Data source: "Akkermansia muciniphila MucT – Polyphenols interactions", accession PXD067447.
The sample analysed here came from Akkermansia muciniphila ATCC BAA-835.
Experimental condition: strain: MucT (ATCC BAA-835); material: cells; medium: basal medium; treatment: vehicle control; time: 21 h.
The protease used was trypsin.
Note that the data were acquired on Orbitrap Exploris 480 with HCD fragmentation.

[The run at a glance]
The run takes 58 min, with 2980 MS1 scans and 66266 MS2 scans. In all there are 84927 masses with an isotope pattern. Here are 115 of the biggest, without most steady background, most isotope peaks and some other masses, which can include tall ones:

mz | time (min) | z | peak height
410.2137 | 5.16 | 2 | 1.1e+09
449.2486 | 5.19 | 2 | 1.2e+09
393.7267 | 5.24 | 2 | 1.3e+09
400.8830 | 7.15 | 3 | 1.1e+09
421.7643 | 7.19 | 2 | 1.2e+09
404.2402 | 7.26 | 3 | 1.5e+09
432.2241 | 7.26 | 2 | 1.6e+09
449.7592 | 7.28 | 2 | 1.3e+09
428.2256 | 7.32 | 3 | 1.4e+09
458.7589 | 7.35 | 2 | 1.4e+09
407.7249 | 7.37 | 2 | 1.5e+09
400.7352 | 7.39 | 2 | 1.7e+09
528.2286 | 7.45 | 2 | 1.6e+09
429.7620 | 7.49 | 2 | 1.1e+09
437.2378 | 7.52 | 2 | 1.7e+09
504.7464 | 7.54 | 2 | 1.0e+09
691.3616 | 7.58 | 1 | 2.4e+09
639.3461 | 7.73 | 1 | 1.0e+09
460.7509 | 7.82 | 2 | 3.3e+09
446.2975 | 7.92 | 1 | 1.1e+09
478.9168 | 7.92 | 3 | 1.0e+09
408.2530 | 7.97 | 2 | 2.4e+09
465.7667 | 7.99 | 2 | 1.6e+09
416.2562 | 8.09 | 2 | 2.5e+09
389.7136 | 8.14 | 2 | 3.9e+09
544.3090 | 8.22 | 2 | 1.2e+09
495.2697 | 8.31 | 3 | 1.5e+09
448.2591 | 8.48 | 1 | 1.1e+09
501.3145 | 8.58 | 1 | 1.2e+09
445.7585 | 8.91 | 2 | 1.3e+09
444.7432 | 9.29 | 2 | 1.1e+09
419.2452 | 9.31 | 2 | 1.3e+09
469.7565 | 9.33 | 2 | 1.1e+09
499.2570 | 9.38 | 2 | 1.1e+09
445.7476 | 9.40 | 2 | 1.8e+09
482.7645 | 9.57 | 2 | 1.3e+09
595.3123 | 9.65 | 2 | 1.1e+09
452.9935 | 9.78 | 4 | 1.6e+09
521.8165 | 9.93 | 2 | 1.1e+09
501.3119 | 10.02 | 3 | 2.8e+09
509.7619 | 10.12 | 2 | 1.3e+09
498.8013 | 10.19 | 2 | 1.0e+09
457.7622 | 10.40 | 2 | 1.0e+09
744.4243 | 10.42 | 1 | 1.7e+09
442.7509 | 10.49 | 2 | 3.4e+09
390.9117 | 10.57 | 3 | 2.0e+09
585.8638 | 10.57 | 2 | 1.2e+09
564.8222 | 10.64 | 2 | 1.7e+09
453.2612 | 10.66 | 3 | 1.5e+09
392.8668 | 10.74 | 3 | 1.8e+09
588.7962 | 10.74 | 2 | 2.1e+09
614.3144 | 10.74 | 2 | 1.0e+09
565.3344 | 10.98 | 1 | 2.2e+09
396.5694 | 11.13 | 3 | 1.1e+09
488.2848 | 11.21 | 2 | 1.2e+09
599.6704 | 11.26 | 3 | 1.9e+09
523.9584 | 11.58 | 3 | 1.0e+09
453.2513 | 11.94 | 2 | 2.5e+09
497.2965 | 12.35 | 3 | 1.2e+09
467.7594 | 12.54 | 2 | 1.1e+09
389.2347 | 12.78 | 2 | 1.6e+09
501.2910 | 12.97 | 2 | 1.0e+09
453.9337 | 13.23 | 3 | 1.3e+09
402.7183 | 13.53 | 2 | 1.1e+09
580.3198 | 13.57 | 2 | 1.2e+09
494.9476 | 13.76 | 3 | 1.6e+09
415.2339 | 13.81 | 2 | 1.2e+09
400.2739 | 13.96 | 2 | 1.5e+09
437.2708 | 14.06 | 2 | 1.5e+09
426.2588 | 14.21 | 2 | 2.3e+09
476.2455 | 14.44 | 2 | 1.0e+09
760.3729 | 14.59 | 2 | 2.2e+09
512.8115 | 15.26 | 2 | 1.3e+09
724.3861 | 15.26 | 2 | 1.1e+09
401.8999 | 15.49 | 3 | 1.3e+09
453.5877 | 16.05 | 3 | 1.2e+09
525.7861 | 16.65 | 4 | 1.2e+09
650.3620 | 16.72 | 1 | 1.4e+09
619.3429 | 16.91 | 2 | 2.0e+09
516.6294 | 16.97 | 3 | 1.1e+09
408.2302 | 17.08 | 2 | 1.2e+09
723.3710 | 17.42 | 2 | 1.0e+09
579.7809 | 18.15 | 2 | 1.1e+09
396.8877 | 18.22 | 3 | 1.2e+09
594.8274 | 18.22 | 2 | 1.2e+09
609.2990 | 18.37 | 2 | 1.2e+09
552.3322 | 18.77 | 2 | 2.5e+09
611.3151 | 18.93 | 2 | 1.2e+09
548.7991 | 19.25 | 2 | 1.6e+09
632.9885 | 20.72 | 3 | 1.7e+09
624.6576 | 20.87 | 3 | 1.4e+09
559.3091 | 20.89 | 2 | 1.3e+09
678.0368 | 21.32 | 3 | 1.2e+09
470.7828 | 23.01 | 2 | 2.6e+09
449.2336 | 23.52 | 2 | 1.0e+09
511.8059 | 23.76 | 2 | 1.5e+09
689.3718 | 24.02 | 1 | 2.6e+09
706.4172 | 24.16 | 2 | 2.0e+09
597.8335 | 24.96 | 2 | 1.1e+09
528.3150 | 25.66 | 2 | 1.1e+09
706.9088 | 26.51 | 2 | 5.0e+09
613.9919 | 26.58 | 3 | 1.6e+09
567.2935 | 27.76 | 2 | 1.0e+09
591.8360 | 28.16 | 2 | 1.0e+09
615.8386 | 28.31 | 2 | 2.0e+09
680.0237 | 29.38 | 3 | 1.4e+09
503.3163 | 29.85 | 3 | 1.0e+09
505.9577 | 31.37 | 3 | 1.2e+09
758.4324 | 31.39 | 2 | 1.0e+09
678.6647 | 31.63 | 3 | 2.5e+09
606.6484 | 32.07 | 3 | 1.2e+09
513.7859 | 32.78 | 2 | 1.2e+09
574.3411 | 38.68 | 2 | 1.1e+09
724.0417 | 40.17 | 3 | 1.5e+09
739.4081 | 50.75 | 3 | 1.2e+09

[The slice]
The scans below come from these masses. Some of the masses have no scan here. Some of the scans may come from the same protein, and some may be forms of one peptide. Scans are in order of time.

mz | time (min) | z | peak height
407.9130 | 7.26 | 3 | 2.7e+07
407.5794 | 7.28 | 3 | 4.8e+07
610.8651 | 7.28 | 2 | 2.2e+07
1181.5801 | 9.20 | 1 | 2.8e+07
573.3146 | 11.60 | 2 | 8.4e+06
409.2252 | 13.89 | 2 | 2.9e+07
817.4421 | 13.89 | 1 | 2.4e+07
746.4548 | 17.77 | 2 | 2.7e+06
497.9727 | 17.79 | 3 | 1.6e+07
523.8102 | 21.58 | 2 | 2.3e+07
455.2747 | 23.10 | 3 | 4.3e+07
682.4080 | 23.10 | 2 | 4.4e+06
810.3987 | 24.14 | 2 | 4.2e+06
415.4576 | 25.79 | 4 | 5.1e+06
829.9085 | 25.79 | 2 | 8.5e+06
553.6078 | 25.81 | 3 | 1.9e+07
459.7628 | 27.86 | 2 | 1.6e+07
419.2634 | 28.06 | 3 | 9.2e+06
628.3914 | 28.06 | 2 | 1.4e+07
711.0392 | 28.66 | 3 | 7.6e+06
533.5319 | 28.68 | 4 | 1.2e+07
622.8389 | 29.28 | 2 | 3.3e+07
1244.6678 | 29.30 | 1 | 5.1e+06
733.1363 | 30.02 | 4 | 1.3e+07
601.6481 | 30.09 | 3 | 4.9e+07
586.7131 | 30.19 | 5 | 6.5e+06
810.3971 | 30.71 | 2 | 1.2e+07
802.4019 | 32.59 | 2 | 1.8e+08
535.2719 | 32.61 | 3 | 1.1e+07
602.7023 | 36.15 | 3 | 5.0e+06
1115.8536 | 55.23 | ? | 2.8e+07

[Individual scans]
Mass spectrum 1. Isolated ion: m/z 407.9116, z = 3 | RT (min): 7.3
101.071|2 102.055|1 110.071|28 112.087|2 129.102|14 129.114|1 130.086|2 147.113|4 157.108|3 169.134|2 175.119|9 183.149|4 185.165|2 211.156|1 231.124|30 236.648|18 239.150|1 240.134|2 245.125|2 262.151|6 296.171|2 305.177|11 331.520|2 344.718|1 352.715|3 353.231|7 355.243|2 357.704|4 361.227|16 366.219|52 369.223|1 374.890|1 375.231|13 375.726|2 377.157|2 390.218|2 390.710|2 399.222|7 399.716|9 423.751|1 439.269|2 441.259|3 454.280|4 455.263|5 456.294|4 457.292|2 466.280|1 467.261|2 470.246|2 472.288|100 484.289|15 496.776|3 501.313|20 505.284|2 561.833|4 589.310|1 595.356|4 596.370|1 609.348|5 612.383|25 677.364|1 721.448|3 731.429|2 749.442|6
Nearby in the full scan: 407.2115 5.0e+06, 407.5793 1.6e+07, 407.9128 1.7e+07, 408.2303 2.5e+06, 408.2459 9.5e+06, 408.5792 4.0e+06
Best candidate: RVVEKHPLSR selected as M+1, 99%
What each peak is:
  472.288 y4+
  366.219 b6-H2O++
  110.071 imm H
  612.383 b5+
  236.648 y4++
  484.289 b4+
  375.231 y3+
  305.177 y5++
  175.119 y1+
  749.442 b6+
  262.151 y2+
  455.263 y4-NH3+
  609.348 y5+
  456.294 a4+
  595.356 b5-NH3+
  454.280 y4-H2O+
  721.448 a6+
  157.108 y1-H2O+
  112.087 imm R-NH3
  355.243 b3+
  731.429 b6-H2O+
  245.125 y2-NH3+
  467.261 b4-NH3+
  296.171 y5-H2O++
  239.150 b2-NH3+
  129.114 a1+
  102.055 imm E
  369.223 y6++
  466.280 b4-H2O+
  423.751 b7++

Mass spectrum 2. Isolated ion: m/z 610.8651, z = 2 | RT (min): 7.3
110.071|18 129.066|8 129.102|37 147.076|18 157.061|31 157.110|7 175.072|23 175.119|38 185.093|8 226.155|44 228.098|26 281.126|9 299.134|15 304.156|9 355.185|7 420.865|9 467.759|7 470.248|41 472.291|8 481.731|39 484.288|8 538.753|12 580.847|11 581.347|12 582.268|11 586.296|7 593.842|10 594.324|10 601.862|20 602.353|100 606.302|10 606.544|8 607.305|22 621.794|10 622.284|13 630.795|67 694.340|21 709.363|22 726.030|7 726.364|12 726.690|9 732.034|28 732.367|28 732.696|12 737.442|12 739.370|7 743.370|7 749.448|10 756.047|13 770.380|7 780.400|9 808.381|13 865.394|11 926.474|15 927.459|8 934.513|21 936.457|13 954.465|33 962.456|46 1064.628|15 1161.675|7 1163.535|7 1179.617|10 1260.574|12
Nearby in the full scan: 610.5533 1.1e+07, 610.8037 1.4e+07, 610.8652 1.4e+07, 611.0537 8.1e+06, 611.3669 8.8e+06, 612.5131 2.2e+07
Best candidate: RVVEKHPLSR, 90%
What each peak is:
  602.353 prec-NH3++
  175.119 y1+
  601.862 prec-H2O++
  110.071 imm H
  1064.628 y9+
  737.442 y6+
  749.448 b6+
  484.288 b4+
  472.291 y4+
  157.110 y1-H2O+

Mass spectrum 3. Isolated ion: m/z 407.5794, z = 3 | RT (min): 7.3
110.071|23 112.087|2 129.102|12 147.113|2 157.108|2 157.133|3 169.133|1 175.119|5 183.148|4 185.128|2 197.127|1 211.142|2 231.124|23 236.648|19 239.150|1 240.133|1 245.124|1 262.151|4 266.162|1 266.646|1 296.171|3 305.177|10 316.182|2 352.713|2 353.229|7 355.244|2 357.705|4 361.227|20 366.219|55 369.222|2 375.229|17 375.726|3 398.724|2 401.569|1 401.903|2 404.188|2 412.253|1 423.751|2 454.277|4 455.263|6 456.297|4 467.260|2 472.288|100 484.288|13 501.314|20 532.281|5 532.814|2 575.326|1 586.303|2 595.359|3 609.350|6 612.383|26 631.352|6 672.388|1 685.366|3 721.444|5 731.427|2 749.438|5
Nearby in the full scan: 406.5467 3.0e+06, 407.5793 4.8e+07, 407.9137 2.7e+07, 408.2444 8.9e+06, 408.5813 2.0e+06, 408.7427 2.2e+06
Same neutral mass as scan 2, in a different charge state and at about the same time. Recurring here: scan 2's b4+, b6+, y1+ and y4+.
Best candidate: RVVEKHPLSR, 99%
What each peak is:
  472.288 y4+
  366.219 b6-H2O++
  612.383 b5+
  110.071 imm H
  236.648 y4++
  484.288 b4+
  305.177 y5++
  609.350 y5+
  455.263 y4-NH3+
  749.438 b6+
  721.444 a6+
  175.119 y1+
  262.151 y2+
  454.277 y4-H2O+
  183.148 int PL-CO
  595.359 b5-NH3+
  296.171 y5-H2O++
  369.222 y6++
  211.142 int PL
  401.903 prec-NH3+++
  112.087 imm R-NH3
  157.108 y1-H2O+
  355.244 b3+
  532.814 y9++
  467.260 b4-NH3+
  731.427 b6-H2O+
  423.751 b7++
  245.124 y2-NH3+
  266.162 int KH
  239.150 b2-NH3+

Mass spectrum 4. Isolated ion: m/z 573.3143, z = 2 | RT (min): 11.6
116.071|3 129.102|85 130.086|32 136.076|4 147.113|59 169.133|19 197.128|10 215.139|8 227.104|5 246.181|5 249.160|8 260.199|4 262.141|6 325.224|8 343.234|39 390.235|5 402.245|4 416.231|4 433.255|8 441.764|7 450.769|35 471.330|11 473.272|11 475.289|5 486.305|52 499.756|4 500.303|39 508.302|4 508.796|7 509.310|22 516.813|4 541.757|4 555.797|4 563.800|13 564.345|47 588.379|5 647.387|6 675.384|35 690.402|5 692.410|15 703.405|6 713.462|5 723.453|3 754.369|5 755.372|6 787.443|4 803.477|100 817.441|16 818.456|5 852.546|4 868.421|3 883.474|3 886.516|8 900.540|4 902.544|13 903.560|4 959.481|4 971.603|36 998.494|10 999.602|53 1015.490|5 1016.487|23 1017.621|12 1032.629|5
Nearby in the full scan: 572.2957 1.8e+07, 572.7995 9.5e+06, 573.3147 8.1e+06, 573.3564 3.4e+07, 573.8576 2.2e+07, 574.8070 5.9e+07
Best candidate: EAKNDLSGAIK, 90%
What each peak is:
  129.102 y1-H2O+
  147.113 y1+
  130.086 y1-NH3+
  817.441 y8+
  473.272 y9++
  508.796 y10++
  703.405 y7+
  475.289 y5+
  588.379 y6+
  260.199 y2+
  868.421 b9-H2O+
Likely interfering peptide: IYRLEKPVK, charge 2, m/z 573.36; its peaks: y2+ 246.181, y3+ 343.234, b3+ 433.255, y4+ 471.330, b5+ 675.384, y6+ 713.462, b6+ 803.477, b7+ 900.540, b8+ 999.602, y8+ 1032.629

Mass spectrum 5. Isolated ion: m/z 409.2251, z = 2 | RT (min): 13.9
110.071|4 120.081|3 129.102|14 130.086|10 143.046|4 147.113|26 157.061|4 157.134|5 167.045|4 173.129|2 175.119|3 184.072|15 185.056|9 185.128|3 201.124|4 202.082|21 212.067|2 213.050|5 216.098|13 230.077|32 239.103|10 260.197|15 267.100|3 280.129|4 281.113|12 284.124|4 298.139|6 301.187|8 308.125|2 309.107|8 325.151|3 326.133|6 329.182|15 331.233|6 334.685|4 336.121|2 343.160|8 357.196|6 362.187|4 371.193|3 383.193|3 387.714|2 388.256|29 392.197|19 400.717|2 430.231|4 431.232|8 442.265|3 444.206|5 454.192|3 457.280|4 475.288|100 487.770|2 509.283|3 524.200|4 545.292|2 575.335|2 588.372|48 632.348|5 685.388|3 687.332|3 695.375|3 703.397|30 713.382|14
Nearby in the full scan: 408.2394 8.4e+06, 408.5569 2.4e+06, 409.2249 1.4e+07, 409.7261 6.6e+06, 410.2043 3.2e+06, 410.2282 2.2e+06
Relative to scan 4, the neutral mass is about 328.18 Da lighter. Shared peaks include scan 4's y1+, y2+, y5+, y6+ and y7+.
Best candidate: NDLSGAIK, 99%
What each peak is:
  475.288 y5+
  588.372 y6+
  230.077 b2+
  703.397 y7+
  388.256 y4+
  147.113 y1+
  202.082 a2+
  260.197 y2+
  329.182 int LSGA
  129.102 y1-H2O+
  216.098 int SGA
  130.086 y1-NH3+
  343.160 b3+
  326.133 b3-NH3+
  331.233 y3+
  213.050 b2-NH3+
  157.134 int AI-CO
  201.124 int LS
  457.280 y5-H2O+
  685.388 y7-H2O+
  325.151 b3-H2O+
  185.128 int AI
  173.129 int LS-CO
  212.067 b2-H2O+

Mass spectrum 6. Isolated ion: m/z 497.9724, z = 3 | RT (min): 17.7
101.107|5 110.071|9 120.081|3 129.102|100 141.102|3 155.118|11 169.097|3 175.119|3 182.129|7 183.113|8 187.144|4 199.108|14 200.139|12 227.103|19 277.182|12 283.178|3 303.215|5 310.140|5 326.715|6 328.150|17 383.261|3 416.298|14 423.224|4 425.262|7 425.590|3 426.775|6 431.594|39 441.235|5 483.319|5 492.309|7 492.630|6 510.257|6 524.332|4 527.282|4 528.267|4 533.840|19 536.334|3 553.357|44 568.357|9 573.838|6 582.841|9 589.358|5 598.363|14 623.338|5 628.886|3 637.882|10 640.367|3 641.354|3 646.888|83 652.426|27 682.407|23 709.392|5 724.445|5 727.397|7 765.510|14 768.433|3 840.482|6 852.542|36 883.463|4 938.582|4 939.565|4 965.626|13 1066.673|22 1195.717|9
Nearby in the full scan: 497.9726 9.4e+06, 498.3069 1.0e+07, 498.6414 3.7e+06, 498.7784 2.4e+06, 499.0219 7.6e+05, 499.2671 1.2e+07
Best candidate: KAPETLSLVHLRK, 99%
What each peak is:
  129.102 y1-H2O+
  646.888 y11++
  553.357 y4+
  431.594 y11+++
  852.542 y7+
  652.426 y5+
  682.407 y12++
  1066.673 y9+
  533.840 y9++
  227.103 int PE
  328.150 int PET
  598.363 y10++
  416.298 y3+
  765.510 y6+
  199.108 int PE-CO
  965.626 y8+
  277.182 y4++
  200.139 b2+
  637.882 y11-H2O++
  110.071 imm H
  1195.717 y10+
  183.113 b2-NH3+
  727.397 b7+
  182.129 b2-H2O+
  326.715 y5++
  426.775 y7++
  840.482 b8+
  510.257 b5-NH3+
  441.235 int PETL
  303.215 y2+
  589.358 y10-H2O++
  101.107 a1+
  623.338 b6-NH3+
  310.140 int PET-H2O
  709.392 b7-H2O+
  483.319 y8++
  528.267 int PETLS
  527.282 b5+
  169.097 int AP
  641.354 int PETLSL
  640.367 b6+
  141.102 int AP-CO
  383.261 y6++
  536.334 y4-NH3+

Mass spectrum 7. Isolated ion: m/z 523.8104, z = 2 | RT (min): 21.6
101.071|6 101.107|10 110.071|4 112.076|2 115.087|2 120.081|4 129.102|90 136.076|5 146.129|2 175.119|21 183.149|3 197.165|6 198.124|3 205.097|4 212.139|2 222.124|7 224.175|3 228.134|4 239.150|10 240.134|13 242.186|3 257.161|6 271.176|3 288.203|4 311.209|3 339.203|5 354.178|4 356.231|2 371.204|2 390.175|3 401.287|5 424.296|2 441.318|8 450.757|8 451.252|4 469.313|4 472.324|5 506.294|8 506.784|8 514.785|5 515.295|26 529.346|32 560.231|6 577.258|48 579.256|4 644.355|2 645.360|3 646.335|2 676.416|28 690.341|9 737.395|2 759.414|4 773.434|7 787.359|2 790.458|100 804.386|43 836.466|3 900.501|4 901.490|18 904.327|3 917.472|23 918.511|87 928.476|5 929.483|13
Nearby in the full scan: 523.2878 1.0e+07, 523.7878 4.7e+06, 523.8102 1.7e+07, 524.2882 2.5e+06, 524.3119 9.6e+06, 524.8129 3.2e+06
Best candidate: KQNFGALLR, 99%
What each peak is:
  790.458 y7+
  918.511 y8+
  529.346 y5+
  676.416 y6+
  515.295 prec-NH3++
  175.119 y1+
  901.490 y8-NH3+
  240.134 b2-NH3+
  239.150 b2-H2O+
  101.107 a1+
  773.434 y7-NH3+
  101.071 imm Q
  257.161 b2+
  401.287 y3+
  472.324 y4+
  354.178 b3-NH3+
  120.081 imm F
  205.097 int FG
  451.252 y8-NH3++
  288.203 y2+
  759.414 b7+
  390.175 int QNF
  271.176 y2-NH3+
  646.335 b6+
  371.204 b3+

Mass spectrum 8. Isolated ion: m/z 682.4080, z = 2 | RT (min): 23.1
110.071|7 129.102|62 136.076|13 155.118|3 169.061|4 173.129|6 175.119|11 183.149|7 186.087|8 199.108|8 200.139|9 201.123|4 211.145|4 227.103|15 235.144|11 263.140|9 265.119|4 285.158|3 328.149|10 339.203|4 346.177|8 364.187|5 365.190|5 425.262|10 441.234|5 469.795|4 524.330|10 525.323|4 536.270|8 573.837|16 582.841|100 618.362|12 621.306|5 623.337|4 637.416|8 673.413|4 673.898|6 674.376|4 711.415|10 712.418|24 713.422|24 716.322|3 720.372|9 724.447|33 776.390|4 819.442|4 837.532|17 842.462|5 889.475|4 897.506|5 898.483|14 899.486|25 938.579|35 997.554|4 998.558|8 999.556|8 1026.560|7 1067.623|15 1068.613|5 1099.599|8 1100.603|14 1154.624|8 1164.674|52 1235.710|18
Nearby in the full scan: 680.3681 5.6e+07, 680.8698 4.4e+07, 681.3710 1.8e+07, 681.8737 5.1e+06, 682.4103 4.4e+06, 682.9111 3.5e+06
Compared with scan 6, the neutral mass is about 128.09 Da lighter. Shared peaks include that scan's b2+. Moved by the same mass: scan 6's y2+ to 175.119 (y1+ here), y4+ to 425.262 (y3+ here), y5+ to 524.330 (y4+ here), y6+ to 637.416 (y5+ here), y7+ to 724.447 (y6+ here).
Best candidate: KAPETLSLVHLR, 99%
What each peak is:
  582.841 y10++
  1164.674 y10+
  938.579 y8+
  724.447 y6+
  1235.710 y11+
  837.532 y7+
  573.837 y10-H2O++
  227.103 int PE
  1067.623 y9+
  618.362 y11++
  175.119 y1+
  524.330 y4+
  425.262 y3+
  328.149 int PET
  200.139 b2+
  637.416 y5+
  199.108 int PE-CO
  110.071 imm H
  673.898 prec-NH3++
  173.129 int LS-CO
  441.234 int PETL
  469.795 y8++
  201.123 int LS
  623.337 b6-NH3+

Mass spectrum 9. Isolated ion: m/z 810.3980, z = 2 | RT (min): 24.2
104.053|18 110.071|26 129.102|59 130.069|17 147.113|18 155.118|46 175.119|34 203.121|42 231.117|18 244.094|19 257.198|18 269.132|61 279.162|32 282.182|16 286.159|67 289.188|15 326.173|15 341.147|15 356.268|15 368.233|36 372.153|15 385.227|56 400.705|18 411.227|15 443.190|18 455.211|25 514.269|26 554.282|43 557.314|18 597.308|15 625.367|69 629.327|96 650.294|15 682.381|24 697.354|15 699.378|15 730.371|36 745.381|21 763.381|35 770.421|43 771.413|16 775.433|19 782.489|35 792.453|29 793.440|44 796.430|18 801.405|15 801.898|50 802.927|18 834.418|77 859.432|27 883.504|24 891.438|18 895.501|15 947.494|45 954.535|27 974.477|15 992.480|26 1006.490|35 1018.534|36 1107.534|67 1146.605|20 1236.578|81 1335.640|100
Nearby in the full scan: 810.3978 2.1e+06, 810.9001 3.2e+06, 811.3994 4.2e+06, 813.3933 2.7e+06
Best candidate: MVDQQAIALM(ox)QEAR, 99%
What each peak is:
  629.327 y11-NH3++
  834.418 y7+
  801.898 prec-NH3++
  947.494 y8+
  770.421 y7-CH4SO+
  203.121 a2+
  1018.534 y9+
  763.381 y6+
  175.119 y1+
  954.535 y9-CH4SO+
  883.504 y8-CH4SO+
  1146.605 y10+
  443.190 int DQQA
  104.053 imm M
  231.117 b2+
  699.378 y6-CH4SO+
  801.405 prec-H2O++
  650.294 y5+
  372.153 int DQQ

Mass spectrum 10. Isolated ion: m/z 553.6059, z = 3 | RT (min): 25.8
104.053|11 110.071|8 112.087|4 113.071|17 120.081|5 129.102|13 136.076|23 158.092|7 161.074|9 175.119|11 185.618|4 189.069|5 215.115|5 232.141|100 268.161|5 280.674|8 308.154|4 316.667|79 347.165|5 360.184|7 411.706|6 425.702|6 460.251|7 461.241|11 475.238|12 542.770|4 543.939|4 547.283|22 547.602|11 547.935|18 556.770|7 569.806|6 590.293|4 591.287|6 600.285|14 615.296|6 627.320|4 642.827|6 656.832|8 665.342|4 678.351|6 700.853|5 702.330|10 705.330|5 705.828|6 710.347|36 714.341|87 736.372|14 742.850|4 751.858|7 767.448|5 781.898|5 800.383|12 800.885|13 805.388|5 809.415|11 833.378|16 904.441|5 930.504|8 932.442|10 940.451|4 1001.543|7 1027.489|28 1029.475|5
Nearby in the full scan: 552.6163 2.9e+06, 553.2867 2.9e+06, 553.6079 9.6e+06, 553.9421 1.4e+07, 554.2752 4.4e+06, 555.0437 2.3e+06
Best candidate: RGRFDSMVYSLDGR, 99%
What each peak is:
  232.141 y2+
  714.341 b12++
  316.667 b5++
  710.347 y6+
  1027.489 y9+
  136.076 imm Y
  547.283 y5+
  547.935 prec-NH3+++
  833.378 b7-NH3+
  600.285 b10++
  475.238 b8++
  104.053 imm M
  175.119 y1+
  809.415 y7+
  547.602 prec-H2O+++
  932.442 b8-NH3+
  702.330 b6-NH3+
  656.832 b11++
  460.251 y4+
  158.092 y1-NH3+
  556.770 b9++
  751.858 y13++
  360.184 b6++
  425.702 b7++
  615.296 b5-NH3+
  705.828 b12-NH3++
  215.115 y2-NH3+
  120.081 imm F
  705.330 b12-H2O++
  347.165 y3+
  940.451 y8+
  742.850 b13++
  112.087 imm R-NH3
  308.154 b5-NH3++
  185.618 b3++

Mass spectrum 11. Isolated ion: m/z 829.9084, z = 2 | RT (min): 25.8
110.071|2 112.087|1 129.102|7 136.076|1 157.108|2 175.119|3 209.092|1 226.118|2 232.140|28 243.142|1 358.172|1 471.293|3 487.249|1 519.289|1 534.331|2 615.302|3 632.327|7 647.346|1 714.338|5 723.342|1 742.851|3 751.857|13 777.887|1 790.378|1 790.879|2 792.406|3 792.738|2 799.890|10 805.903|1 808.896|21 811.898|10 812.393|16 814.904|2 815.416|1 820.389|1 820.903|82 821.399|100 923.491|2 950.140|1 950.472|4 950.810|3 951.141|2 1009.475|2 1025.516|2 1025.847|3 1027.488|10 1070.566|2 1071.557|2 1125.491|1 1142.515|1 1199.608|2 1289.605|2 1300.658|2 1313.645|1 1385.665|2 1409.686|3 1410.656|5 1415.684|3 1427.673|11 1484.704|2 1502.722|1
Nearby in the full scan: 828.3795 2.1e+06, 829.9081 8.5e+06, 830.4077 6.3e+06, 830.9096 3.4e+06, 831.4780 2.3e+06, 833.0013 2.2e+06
Same neutral mass as scan 10, in a different charge state and at about the same time. The peaks in common include scan 10's b12++, b13++, y1+, y2+, y9+ and y13++.
Best candidate: RGRFDSMVYSLDGR, 99%
What each peak is:
  821.399 prec-NH3++
  820.903 prec-H2O++
  232.140 y2+
  751.857 y13++
  1427.673 b12+
  1027.488 y9+
  632.327 b5+
  714.338 b12++
  1410.656 b12-NH3+
  175.119 y1+
  615.302 b5-NH3+
  742.851 b13++
  157.108 y1-H2O+
  1484.704 b13+
  1009.475 y9-H2O+
  112.087 imm R-NH3
  1142.515 y10+
  723.342 y12++
  136.076 imm Y
  1125.491 y10-NH3+

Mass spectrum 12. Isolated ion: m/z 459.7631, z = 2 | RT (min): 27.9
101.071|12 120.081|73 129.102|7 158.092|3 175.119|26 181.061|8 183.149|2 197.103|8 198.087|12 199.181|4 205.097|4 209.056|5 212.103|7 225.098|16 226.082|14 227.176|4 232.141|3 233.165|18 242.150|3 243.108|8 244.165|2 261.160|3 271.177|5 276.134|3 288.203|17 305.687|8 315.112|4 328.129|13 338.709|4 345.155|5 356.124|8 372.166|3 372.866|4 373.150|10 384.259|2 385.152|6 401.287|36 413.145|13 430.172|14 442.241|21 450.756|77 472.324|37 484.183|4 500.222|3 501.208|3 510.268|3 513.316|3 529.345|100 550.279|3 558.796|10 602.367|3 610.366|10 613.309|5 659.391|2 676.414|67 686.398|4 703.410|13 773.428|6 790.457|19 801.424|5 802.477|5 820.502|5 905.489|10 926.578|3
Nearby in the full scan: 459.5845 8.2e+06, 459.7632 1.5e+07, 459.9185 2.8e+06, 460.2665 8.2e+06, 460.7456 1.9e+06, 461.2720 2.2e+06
Compared with scan 7, the neutral mass is about 128.09 Da lighter. The peaks in common include scan 7's y1+, y2+, y3+, y4+, y5+, y6+ and y7+. Moved by the same mass: that scan's b3+ to 243.108 (b2+ here).
Best candidate: QNFGALLR, 99%
What each peak is:
  529.345 y5+
  450.756 prec-H2O++
  120.081 imm F
  676.414 y6+
  472.324 y4+
  401.287 y3+
  175.119 y1+
  790.457 y7+
  288.203 y2+
  225.098 b2-H2O+
  226.082 b2-NH3+
  430.172 b4-NH3+
  101.071 a1+
  373.150 b3-NH3+
  243.108 b2+
  773.428 y7-NH3+
  271.177 y2-NH3+
  613.309 b6-H2O+
  199.181 int LL-CO
  227.176 int LL
  338.709 y6++
  205.097 int FG
  158.092 y1-NH3+
  501.208 b5-NH3+
  372.166 b3-H2O+
  276.134 int FGA
  500.222 b5-H2O+
  242.150 int GAL
  384.259 y3-NH3+
  659.391 y6-NH3+

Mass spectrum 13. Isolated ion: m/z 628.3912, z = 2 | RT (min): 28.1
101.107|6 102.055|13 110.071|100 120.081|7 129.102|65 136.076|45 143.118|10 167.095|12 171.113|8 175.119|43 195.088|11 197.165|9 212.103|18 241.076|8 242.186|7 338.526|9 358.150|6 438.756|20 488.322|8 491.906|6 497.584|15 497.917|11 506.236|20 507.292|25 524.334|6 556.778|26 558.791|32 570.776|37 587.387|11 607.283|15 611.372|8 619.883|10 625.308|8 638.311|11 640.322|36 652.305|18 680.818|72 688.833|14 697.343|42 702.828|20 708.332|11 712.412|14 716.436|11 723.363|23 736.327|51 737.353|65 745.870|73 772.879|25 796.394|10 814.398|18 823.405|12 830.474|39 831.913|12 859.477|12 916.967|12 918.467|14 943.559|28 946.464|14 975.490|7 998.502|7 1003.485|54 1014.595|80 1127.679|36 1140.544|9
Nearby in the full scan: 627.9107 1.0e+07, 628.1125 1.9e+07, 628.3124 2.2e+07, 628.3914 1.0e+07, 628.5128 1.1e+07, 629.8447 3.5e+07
Best candidate: KLALNEVSLIR, 99%
What each peak is:
  1014.595 y9+
  175.119 y1+
  830.474 y7+
  1127.679 y10+
  943.559 y8+
  102.055 imm E
  587.387 y5+
  716.436 y6+
  619.883 prec-NH3++
  488.322 y4+
  242.186 b2+
  101.107 a1+
Likely interfering peptide: ARYDTEPLGHYGLATPNYCHFTSPIRR, charge 5, m/z 627.91; its peaks: b4+ 506.236, b5+ 607.283, b6+ 736.327, b8+ 946.464, b9+ 1003.485, b10+ 1140.544

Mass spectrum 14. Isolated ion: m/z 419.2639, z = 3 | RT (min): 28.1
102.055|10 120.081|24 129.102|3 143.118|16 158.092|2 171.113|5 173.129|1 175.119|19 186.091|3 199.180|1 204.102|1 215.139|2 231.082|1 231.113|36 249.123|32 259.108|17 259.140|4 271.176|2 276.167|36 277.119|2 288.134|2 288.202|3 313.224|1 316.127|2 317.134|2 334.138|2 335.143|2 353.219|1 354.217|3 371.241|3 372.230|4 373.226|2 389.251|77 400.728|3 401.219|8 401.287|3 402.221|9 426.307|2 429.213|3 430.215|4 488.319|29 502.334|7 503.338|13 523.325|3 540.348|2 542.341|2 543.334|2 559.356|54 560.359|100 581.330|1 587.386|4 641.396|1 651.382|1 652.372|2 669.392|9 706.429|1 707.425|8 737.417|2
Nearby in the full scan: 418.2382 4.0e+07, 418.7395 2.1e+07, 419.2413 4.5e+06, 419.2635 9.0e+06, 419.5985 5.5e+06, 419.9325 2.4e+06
Same neutral mass as scan 13, in a different charge state and at about the same time. Recurring here: scan 13's y1+, y4+ and y5+.
Best candidate: KLALNEVSLIR, 90%
What each peak is:
  488.319 y4+
  175.119 y1+
  102.055 imm E
  669.392 b6+
  587.386 y5+
  401.287 y3+
  523.325 b5-NH3+
  288.202 y2+
  652.372 b6-NH3+
  158.092 y1-NH3+
  540.348 b5+
  426.307 b4+
  271.176 y2-NH3+
  651.382 b6-H2O+
  313.224 b3+
  641.396 a6+
Likely interfering peptide: EFGLLTR, charge 2, m/z 418.24; its peaks: y2+ 276.167, b2+ 277.119, b3+ 334.138, y3+ 389.251, y4+ 502.334, y5+ 559.356

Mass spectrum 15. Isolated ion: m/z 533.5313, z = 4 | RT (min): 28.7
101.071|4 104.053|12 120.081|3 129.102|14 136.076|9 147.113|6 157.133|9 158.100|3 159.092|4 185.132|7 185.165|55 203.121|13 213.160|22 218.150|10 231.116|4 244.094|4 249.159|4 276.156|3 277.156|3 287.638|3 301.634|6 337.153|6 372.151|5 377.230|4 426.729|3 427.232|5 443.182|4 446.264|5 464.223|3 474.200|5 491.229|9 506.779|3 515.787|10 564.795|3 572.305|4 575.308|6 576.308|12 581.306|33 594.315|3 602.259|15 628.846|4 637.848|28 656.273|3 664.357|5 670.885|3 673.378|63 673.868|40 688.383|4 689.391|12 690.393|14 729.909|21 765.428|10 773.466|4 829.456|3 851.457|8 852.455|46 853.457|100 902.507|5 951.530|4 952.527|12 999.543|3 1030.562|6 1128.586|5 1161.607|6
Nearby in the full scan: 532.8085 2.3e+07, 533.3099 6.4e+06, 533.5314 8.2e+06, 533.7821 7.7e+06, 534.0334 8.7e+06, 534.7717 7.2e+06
Best candidate: MVDQQAIALMQEARAKEAK, 99%
What each peak is:
  581.306 y10++
  637.848 y11++
  729.909 y13++
  602.259 b5+
  129.102 y1-H2O+
  203.121 a2+
  104.053 imm M
  765.428 y14++
  218.150 y2+
  515.787 y9++
  147.113 y1+
  1030.562 y9+
  1161.607 y10+
  474.200 b4+
  902.507 y8+
  372.151 int DQQ
  664.357 y12-H2O++
  231.116 b2+
  572.305 y10-H2O++
  773.466 y7+
  101.071 imm Q
  628.846 y11-H2O++
  656.273 b6-NH3+
  829.456 y15++
  506.779 y9-H2O++

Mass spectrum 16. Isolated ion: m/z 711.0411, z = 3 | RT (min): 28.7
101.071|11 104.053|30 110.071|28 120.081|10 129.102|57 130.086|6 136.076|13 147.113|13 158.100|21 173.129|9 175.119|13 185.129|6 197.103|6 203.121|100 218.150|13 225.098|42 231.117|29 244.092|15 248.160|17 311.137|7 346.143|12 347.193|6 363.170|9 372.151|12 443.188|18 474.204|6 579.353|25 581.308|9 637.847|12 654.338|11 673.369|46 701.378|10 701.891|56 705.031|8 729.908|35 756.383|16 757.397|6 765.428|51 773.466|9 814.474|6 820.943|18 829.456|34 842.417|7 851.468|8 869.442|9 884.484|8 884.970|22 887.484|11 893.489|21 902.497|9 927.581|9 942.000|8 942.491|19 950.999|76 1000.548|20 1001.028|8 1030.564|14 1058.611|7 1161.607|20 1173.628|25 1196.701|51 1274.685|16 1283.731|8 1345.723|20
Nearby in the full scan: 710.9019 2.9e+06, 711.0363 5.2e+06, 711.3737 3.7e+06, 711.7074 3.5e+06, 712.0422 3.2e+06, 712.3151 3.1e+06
The same neutral mass as scan 15, in a different charge state and at about the same time. Shared peaks include scan 15's y8+, y9+, y10+, y10++, y11++, y13++, y14++ and y15++.
Best candidate: MVDQQAIALMQEARAKEAK, 99%
What each peak is:
  203.121 a2+
  950.999 y17++
  129.102 y1-H2O+
  765.428 y14++
  673.369 y12++
  729.908 y13++
  829.456 y15++
  104.053 imm M
  231.117 b2+
  884.970 y16-NH3++
  893.489 y16++
  1345.723 y12+
  1161.607 y10+
  942.491 y17-NH3++
  443.188 int DQQA
  820.943 y15-NH3++
  1274.685 y11+
  244.092 int DQ
  1030.564 y9+
  147.113 y1+
  218.150 y2+
  346.143 b3+
  637.847 y11++
  372.151 int DQQ
  101.071 imm Q
  773.466 y7+
  581.308 y10++
  902.497 y8+
  705.031 prec-H2O+++
  942.000 y17-H2O++
  347.193 y3+
  130.086 y1-NH3+
  474.204 b4+
  185.129 int AI

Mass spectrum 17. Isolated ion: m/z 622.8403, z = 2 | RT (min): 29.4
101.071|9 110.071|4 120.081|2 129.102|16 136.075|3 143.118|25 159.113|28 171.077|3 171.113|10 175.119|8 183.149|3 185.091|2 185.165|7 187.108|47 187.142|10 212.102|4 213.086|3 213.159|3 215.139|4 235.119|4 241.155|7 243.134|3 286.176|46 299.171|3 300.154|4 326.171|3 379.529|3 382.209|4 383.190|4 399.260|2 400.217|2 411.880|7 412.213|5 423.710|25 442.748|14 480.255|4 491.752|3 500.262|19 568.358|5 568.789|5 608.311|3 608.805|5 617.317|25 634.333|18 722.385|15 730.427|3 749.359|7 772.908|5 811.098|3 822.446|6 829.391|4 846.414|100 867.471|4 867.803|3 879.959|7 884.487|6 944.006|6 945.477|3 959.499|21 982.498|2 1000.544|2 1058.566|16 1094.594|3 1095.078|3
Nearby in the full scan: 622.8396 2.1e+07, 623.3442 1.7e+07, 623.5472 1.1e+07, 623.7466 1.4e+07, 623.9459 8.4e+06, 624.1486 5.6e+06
Best candidate: SVVLPDNMTIR, 99%
What each peak is:
  846.414 y7+
  187.108 b2+
  286.176 b3+
  159.113 a2+
  423.710 y7++
  959.499 y8+
  634.333 y5+
  1058.566 y9+
  175.119 y1+
  749.359 y6+
  185.165 int VL-CO
  480.255 y8++
  215.139 int TI
  829.391 y7-NH3+
  213.159 int VL
  326.171 int LPD
  213.086 int PD
  185.091 int PD-CO
  399.260 b4+

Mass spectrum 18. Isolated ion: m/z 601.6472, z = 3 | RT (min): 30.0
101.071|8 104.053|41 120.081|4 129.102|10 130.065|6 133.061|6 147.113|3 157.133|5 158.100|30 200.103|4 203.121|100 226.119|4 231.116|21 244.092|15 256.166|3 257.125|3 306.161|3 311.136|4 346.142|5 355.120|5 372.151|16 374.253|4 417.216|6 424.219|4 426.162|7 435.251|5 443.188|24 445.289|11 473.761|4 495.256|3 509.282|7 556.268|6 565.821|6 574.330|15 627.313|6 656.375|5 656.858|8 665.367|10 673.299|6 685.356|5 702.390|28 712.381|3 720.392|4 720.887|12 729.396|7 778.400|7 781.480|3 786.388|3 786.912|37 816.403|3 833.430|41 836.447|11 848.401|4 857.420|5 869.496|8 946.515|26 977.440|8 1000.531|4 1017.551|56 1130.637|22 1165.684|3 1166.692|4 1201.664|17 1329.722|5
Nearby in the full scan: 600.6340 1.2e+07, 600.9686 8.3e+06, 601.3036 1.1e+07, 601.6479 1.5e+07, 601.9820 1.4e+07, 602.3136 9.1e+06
Compared with scan 15, the neutral mass is about 328.18 Da lighter. Shared peaks include scan 15's b2+ and y1+. Moved by the same mass, divided by the ion's charge: that scan's y7+ to 445.289 (y4+ here), y8+ to 574.330 (y5+ here), y9+ to 702.390 (y6+ here), y10+ to 833.430 (y7+ here), y10++ to 417.216 (y7++ here).
Best candidate: MVDQQAIALMQEARAK, 99%
What each peak is:
  203.121 a2+
  1017.551 y9+
  104.053 imm M
  833.430 y7+
  786.912 y14++
  702.390 y6+
  946.515 y8+
  443.188 int DQQA
  1130.637 y10+
  231.116 b2+
  1201.664 y11+
  372.151 int DQQ
  574.330 y5+
  244.092 int DQ
  720.887 y13-NH3++
  836.447 y15++
  445.289 y4+
  665.367 y12++
  129.102 y1-H2O+
  656.858 y12-NH3++
  101.071 imm Q
  778.400 y14-NH3++
  729.396 y13++
  509.282 y9++
  565.821 y10++
  673.299 b6+
  417.216 y7++
  346.142 b3+
  857.420 b8+
  1329.722 y12+
  685.356 y6-NH3+
  473.761 y8++
  720.392 y13-H2O++
  374.253 y3+
  1000.531 y9-NH3+
  200.103 int QA
  816.403 y7-NH3+
  257.125 int QQ
  256.166 int AIA
  786.388 b7+
  147.113 y1+

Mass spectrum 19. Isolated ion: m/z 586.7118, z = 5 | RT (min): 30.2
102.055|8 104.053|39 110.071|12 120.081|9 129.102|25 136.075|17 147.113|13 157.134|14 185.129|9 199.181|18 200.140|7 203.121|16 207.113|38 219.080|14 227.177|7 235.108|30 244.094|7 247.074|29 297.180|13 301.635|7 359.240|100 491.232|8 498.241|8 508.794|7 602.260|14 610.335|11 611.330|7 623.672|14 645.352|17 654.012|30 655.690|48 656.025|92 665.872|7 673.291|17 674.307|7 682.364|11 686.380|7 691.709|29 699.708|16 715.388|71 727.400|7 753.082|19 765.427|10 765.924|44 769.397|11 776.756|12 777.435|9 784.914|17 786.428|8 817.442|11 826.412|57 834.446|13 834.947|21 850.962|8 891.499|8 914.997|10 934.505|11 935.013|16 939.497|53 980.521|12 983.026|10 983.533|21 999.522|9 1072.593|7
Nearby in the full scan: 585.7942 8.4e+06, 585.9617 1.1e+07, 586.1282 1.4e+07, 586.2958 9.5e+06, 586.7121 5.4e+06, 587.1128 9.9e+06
Compared with scan 15, this peptide measures about 798.43 Da heavier. The peaks in common include scan 15's b5+ and y1+. Shifted by that mass, divided by the ion's charge: that scan's y9++ to 914.997 (y17++ here), y10++ to 980.521 (y18++ here).
Best candidate: MVDQQAIALMQEARAKEAKNDLSGAIK, 90%
What each peak is:
  715.388 y20+++
  104.053 imm M
  654.012 y18+++
  691.709 y19+++
  129.102 y1-H2O+
  753.082 y21+++
  673.291 b6+
  203.121 a2+
  602.260 b5+
  147.113 y1+
  980.521 y18++
  776.756 y22+++
  817.442 y8+
  610.335 y17+++
  914.997 y17++
  777.435 y15-H2O++
  850.962 y16++
  102.055 imm E
  508.794 y10++
Likely interfering peptide: AYLGSALGYMK, charge 2, m/z 587.30; its peaks: b2+ 235.108, y4+ 498.241, y6+ 682.364, y8+ 826.412, y9+ 939.497

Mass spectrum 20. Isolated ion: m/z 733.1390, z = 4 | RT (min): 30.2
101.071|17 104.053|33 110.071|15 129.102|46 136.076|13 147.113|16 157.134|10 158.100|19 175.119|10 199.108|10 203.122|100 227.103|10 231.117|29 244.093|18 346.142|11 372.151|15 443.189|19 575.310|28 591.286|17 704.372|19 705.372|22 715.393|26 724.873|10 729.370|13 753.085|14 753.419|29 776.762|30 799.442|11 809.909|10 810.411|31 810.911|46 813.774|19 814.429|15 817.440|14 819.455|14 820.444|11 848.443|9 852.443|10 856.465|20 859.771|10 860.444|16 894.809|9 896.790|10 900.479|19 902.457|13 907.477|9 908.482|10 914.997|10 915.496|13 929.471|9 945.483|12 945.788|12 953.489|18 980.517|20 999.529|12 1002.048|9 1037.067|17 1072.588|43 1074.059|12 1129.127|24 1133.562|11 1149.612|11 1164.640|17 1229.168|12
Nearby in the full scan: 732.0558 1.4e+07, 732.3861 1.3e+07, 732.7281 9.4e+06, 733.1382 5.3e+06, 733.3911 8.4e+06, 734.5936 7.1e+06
Same neutral mass as scan 19, in a different charge state and at about the same time. Shared peaks include scan 19's y1+, y8+, y17++, y18++, y20+++, y21+++ and y22+++.
Best candidate: MVDQQAIALMQEARAKEAKNDLSGAIK, 90%
What each peak is:
  203.122 a2+
  129.102 y1-H2O+
  1072.588 y20++
  104.053 imm M
  776.762 y22+++
  231.117 b2+
  753.419 y21+++ isotope
  715.393 y20+++
  1129.127 y21++
  980.517 y18++
  900.479 y25+++
  443.189 int DQQA
  953.489 b9-NH3+
  244.093 int DQ
  101.071 imm Q
  1037.067 y19++
  1164.640 y22++
  147.113 y1+
  372.151 int DQQ
  753.085 y21+++
  819.455 y23+++
  817.440 y8+
  915.496 y17++ isotope
  799.442 y8-H2O+
  346.142 b3+
  914.997 y17++

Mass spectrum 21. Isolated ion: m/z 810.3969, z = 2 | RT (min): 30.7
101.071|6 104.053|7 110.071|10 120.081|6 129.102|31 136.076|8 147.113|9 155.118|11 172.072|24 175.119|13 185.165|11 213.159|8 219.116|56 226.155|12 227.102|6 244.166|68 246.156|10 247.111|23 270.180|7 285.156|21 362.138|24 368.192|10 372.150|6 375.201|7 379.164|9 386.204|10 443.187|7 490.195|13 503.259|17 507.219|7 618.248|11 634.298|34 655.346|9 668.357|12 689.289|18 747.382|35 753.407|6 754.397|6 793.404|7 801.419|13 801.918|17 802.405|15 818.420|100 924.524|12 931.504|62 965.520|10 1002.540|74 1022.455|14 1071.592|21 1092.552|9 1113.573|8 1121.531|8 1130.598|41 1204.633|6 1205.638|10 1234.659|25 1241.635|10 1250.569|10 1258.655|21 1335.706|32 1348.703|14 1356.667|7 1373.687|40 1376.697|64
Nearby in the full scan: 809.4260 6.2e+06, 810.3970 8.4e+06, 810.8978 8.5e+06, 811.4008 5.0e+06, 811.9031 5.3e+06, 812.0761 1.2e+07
Best candidate: M(ox)VDQQAIALMQEAR, 99%
What each peak is:
  818.420 y7+
  1002.540 y9+
  931.504 y8+
  219.116 a2+
  1130.598 y10+
  1373.687 y12+
  747.382 y6+
  634.298 y5+
  362.138 b3+
  247.111 b2+
  1258.655 y11+
  689.289 b6+
  503.259 y4+
  490.195 b4+
  175.119 y1+
  1241.635 y11-NH3+
  246.156 y2+
  1113.573 y10-NH3+
  375.201 y3+
  1356.667 y12-NH3+
  104.053 imm M
  443.187 int DQQA
  372.150 int DQQ
  101.071 imm Q

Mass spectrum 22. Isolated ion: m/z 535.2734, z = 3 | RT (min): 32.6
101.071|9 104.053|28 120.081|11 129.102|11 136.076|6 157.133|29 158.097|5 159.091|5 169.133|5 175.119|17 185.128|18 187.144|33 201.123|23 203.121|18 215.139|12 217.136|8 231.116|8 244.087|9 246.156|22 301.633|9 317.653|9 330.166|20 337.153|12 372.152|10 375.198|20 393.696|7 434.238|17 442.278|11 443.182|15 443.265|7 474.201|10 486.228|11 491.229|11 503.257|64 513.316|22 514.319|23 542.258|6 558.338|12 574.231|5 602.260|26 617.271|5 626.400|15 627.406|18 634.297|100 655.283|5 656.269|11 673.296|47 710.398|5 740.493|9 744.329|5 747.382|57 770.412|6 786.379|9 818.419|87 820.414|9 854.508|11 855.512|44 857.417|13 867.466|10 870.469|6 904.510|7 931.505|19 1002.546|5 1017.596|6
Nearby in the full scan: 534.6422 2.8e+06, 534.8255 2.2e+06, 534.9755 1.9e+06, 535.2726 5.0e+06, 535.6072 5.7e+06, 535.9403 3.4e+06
Against scan 21, this peptide measures about 15.98 Da lighter. The peaks in common include scan 21's y2+, y3+, y4+, y5+, y6+, y7+, y8+ and y9+. Moved by the same mass: scan 21's b6+ to 673.296.
Best candidate: MVDQQAIALMQEAR, 90%
What each peak is:
  634.297 y5+
  818.419 y7+
  503.257 y4+
  747.382 y6+
  673.296 b6+
  157.133 int AI-CO
  104.053 imm M
  602.260 b5+
  246.156 y2+
  375.198 y3+
  931.505 y8+
  203.121 a2+
  185.128 int AI
  175.119 y1+
  857.417 b8+
  656.269 b6-NH3+
  486.228 y4-NH3+
  372.152 int DQQ
  474.201 b4+
  786.379 b7+
  101.071 imm Q
  317.653 y5++
  231.116 b2+
  1002.546 y9+
  655.283 b6-H2O+
  617.271 y5-NH3+
Likely interfering peptide: TLDLIAPIGR, charge 2, m/z 534.83; its peaks: b2+ 215.139, b3+ 330.166, y4+ 442.278, y5+ 513.316, y6+ 626.400, y8+ 854.508

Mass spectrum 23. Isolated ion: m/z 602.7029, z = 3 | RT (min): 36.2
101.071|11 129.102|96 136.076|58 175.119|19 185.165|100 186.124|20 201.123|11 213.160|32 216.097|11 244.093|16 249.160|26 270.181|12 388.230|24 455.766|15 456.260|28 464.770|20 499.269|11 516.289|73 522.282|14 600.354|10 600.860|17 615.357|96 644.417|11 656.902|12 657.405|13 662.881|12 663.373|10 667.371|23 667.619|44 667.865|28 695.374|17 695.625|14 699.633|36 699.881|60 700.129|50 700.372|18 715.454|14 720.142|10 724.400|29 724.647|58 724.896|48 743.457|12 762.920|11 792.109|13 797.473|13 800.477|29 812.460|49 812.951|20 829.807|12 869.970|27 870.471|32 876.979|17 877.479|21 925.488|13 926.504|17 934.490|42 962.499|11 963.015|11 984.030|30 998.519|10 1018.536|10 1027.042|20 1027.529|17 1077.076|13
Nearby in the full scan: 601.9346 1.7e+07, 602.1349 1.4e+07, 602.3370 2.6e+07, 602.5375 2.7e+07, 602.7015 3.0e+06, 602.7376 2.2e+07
Best candidate: VIGLVALAEKPGLGEALR, 90%
What each peak is:
  185.165 a2+
  812.460 y8+
  213.160 b2+
  175.119 y1+
  797.473 y16++
  662.881 y13++
  270.181 b3+
Likely interfering peptide: IVEPERTILFRVPWIDDQGKVQVNR, charge 5, m/z 602.34; its peaks: y3+ 388.230, y4+ 516.289, y5+ 615.357, b6+ 724.400, y6+ 743.457, y7+ 800.477

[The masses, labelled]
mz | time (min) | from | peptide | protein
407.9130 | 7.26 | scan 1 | RVVEKHPLSR selected as M+1 | Tetratricopeptide TPR_2 repeat protein (B2UPH0)
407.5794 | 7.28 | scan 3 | RVVEKHPLSR | Tetratricopeptide TPR_2 repeat protein (B2UPH0)
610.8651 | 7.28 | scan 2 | RVVEKHPLSR | Tetratricopeptide TPR_2 repeat protein (B2UPH0)
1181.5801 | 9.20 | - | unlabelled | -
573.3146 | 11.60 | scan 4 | EAKNDLSGAIK | Tetratricopeptide TPR_2 repeat protein (B2UPH0)
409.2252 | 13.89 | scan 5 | NDLSGAIK | Tetratricopeptide TPR_2 repeat protein (B2UPH0)
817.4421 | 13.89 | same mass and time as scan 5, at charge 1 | NDLSGAIK | Tetratricopeptide TPR_2 repeat protein (B2UPH0)
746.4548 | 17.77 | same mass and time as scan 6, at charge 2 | KAPETLSLVHLRK | nadK
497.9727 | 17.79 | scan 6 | KAPETLSLVHLRK | nadK
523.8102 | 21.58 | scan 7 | KQNFGALLR | nadK
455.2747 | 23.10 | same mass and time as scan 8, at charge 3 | KAPETLSLVHLR | nadK
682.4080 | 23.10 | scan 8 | KAPETLSLVHLR | nadK
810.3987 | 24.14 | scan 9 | MVDQQAIALM(ox)QEAR | Tetratricopeptide TPR_2 repeat protein (B2UPH0)
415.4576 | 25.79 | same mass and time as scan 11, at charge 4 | RGRFDSMVYSLDGR | nadK
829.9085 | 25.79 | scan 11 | RGRFDSMVYSLDGR | nadK
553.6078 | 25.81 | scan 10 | RGRFDSMVYSLDGR | nadK
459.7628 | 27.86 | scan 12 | QNFGALLR | nadK
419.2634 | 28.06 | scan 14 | KLALNEVSLIR | nadK
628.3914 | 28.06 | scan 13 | KLALNEVSLIR | nadK
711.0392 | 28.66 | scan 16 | MVDQQAIALMQEARAKEAK | Tetratricopeptide TPR_2 repeat protein (B2UPH0)
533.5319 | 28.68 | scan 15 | MVDQQAIALMQEARAKEAK | Tetratricopeptide TPR_2 repeat protein (B2UPH0)
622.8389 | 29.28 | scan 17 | SVVLPDNMTIR | nadK
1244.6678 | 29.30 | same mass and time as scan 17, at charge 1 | SVVLPDNMTIR | nadK
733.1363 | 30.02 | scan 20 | MVDQQAIALMQEARAKEAKNDLSGAIK | Tetratricopeptide TPR_2 repeat protein (B2UPH0)
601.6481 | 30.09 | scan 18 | MVDQQAIALMQEARAK | Tetratricopeptide TPR_2 repeat protein (B2UPH0)
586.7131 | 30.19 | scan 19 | MVDQQAIALMQEARAKEAKNDLSGAIK | Tetratricopeptide TPR_2 repeat protein (B2UPH0)
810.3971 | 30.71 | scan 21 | M(ox)VDQQAIALMQEAR | Tetratricopeptide TPR_2 repeat protein (B2UPH0)
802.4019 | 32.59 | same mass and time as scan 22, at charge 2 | MVDQQAIALMQEAR | Tetratricopeptide TPR_2 repeat protein (B2UPH0)
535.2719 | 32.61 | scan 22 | MVDQQAIALMQEAR | Tetratricopeptide TPR_2 repeat protein (B2UPH0)
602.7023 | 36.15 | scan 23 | VIGLVALAEKPGLGEALR | nadK
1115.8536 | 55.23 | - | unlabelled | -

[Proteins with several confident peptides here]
- Scans 1, 2, 3, 4, 5, 9, 15, 16, 18, 19, 20, 21 and 22: 7 peptides of Tetratricopeptide TPR_2 repeat protein (Amuc_0610, B2UPH0). These scans cover residues 35-61 and 65-74 of its 316 residues.
- Scans 6, 7, 8, 10, 11, 12, 13, 14, 17 and 23: 8 peptides of NAD kinase (nadK, B2UQM1). These scans cover residues 10-27, 137-147, 214-224, 231-244 and 259-279 of its 294 residues.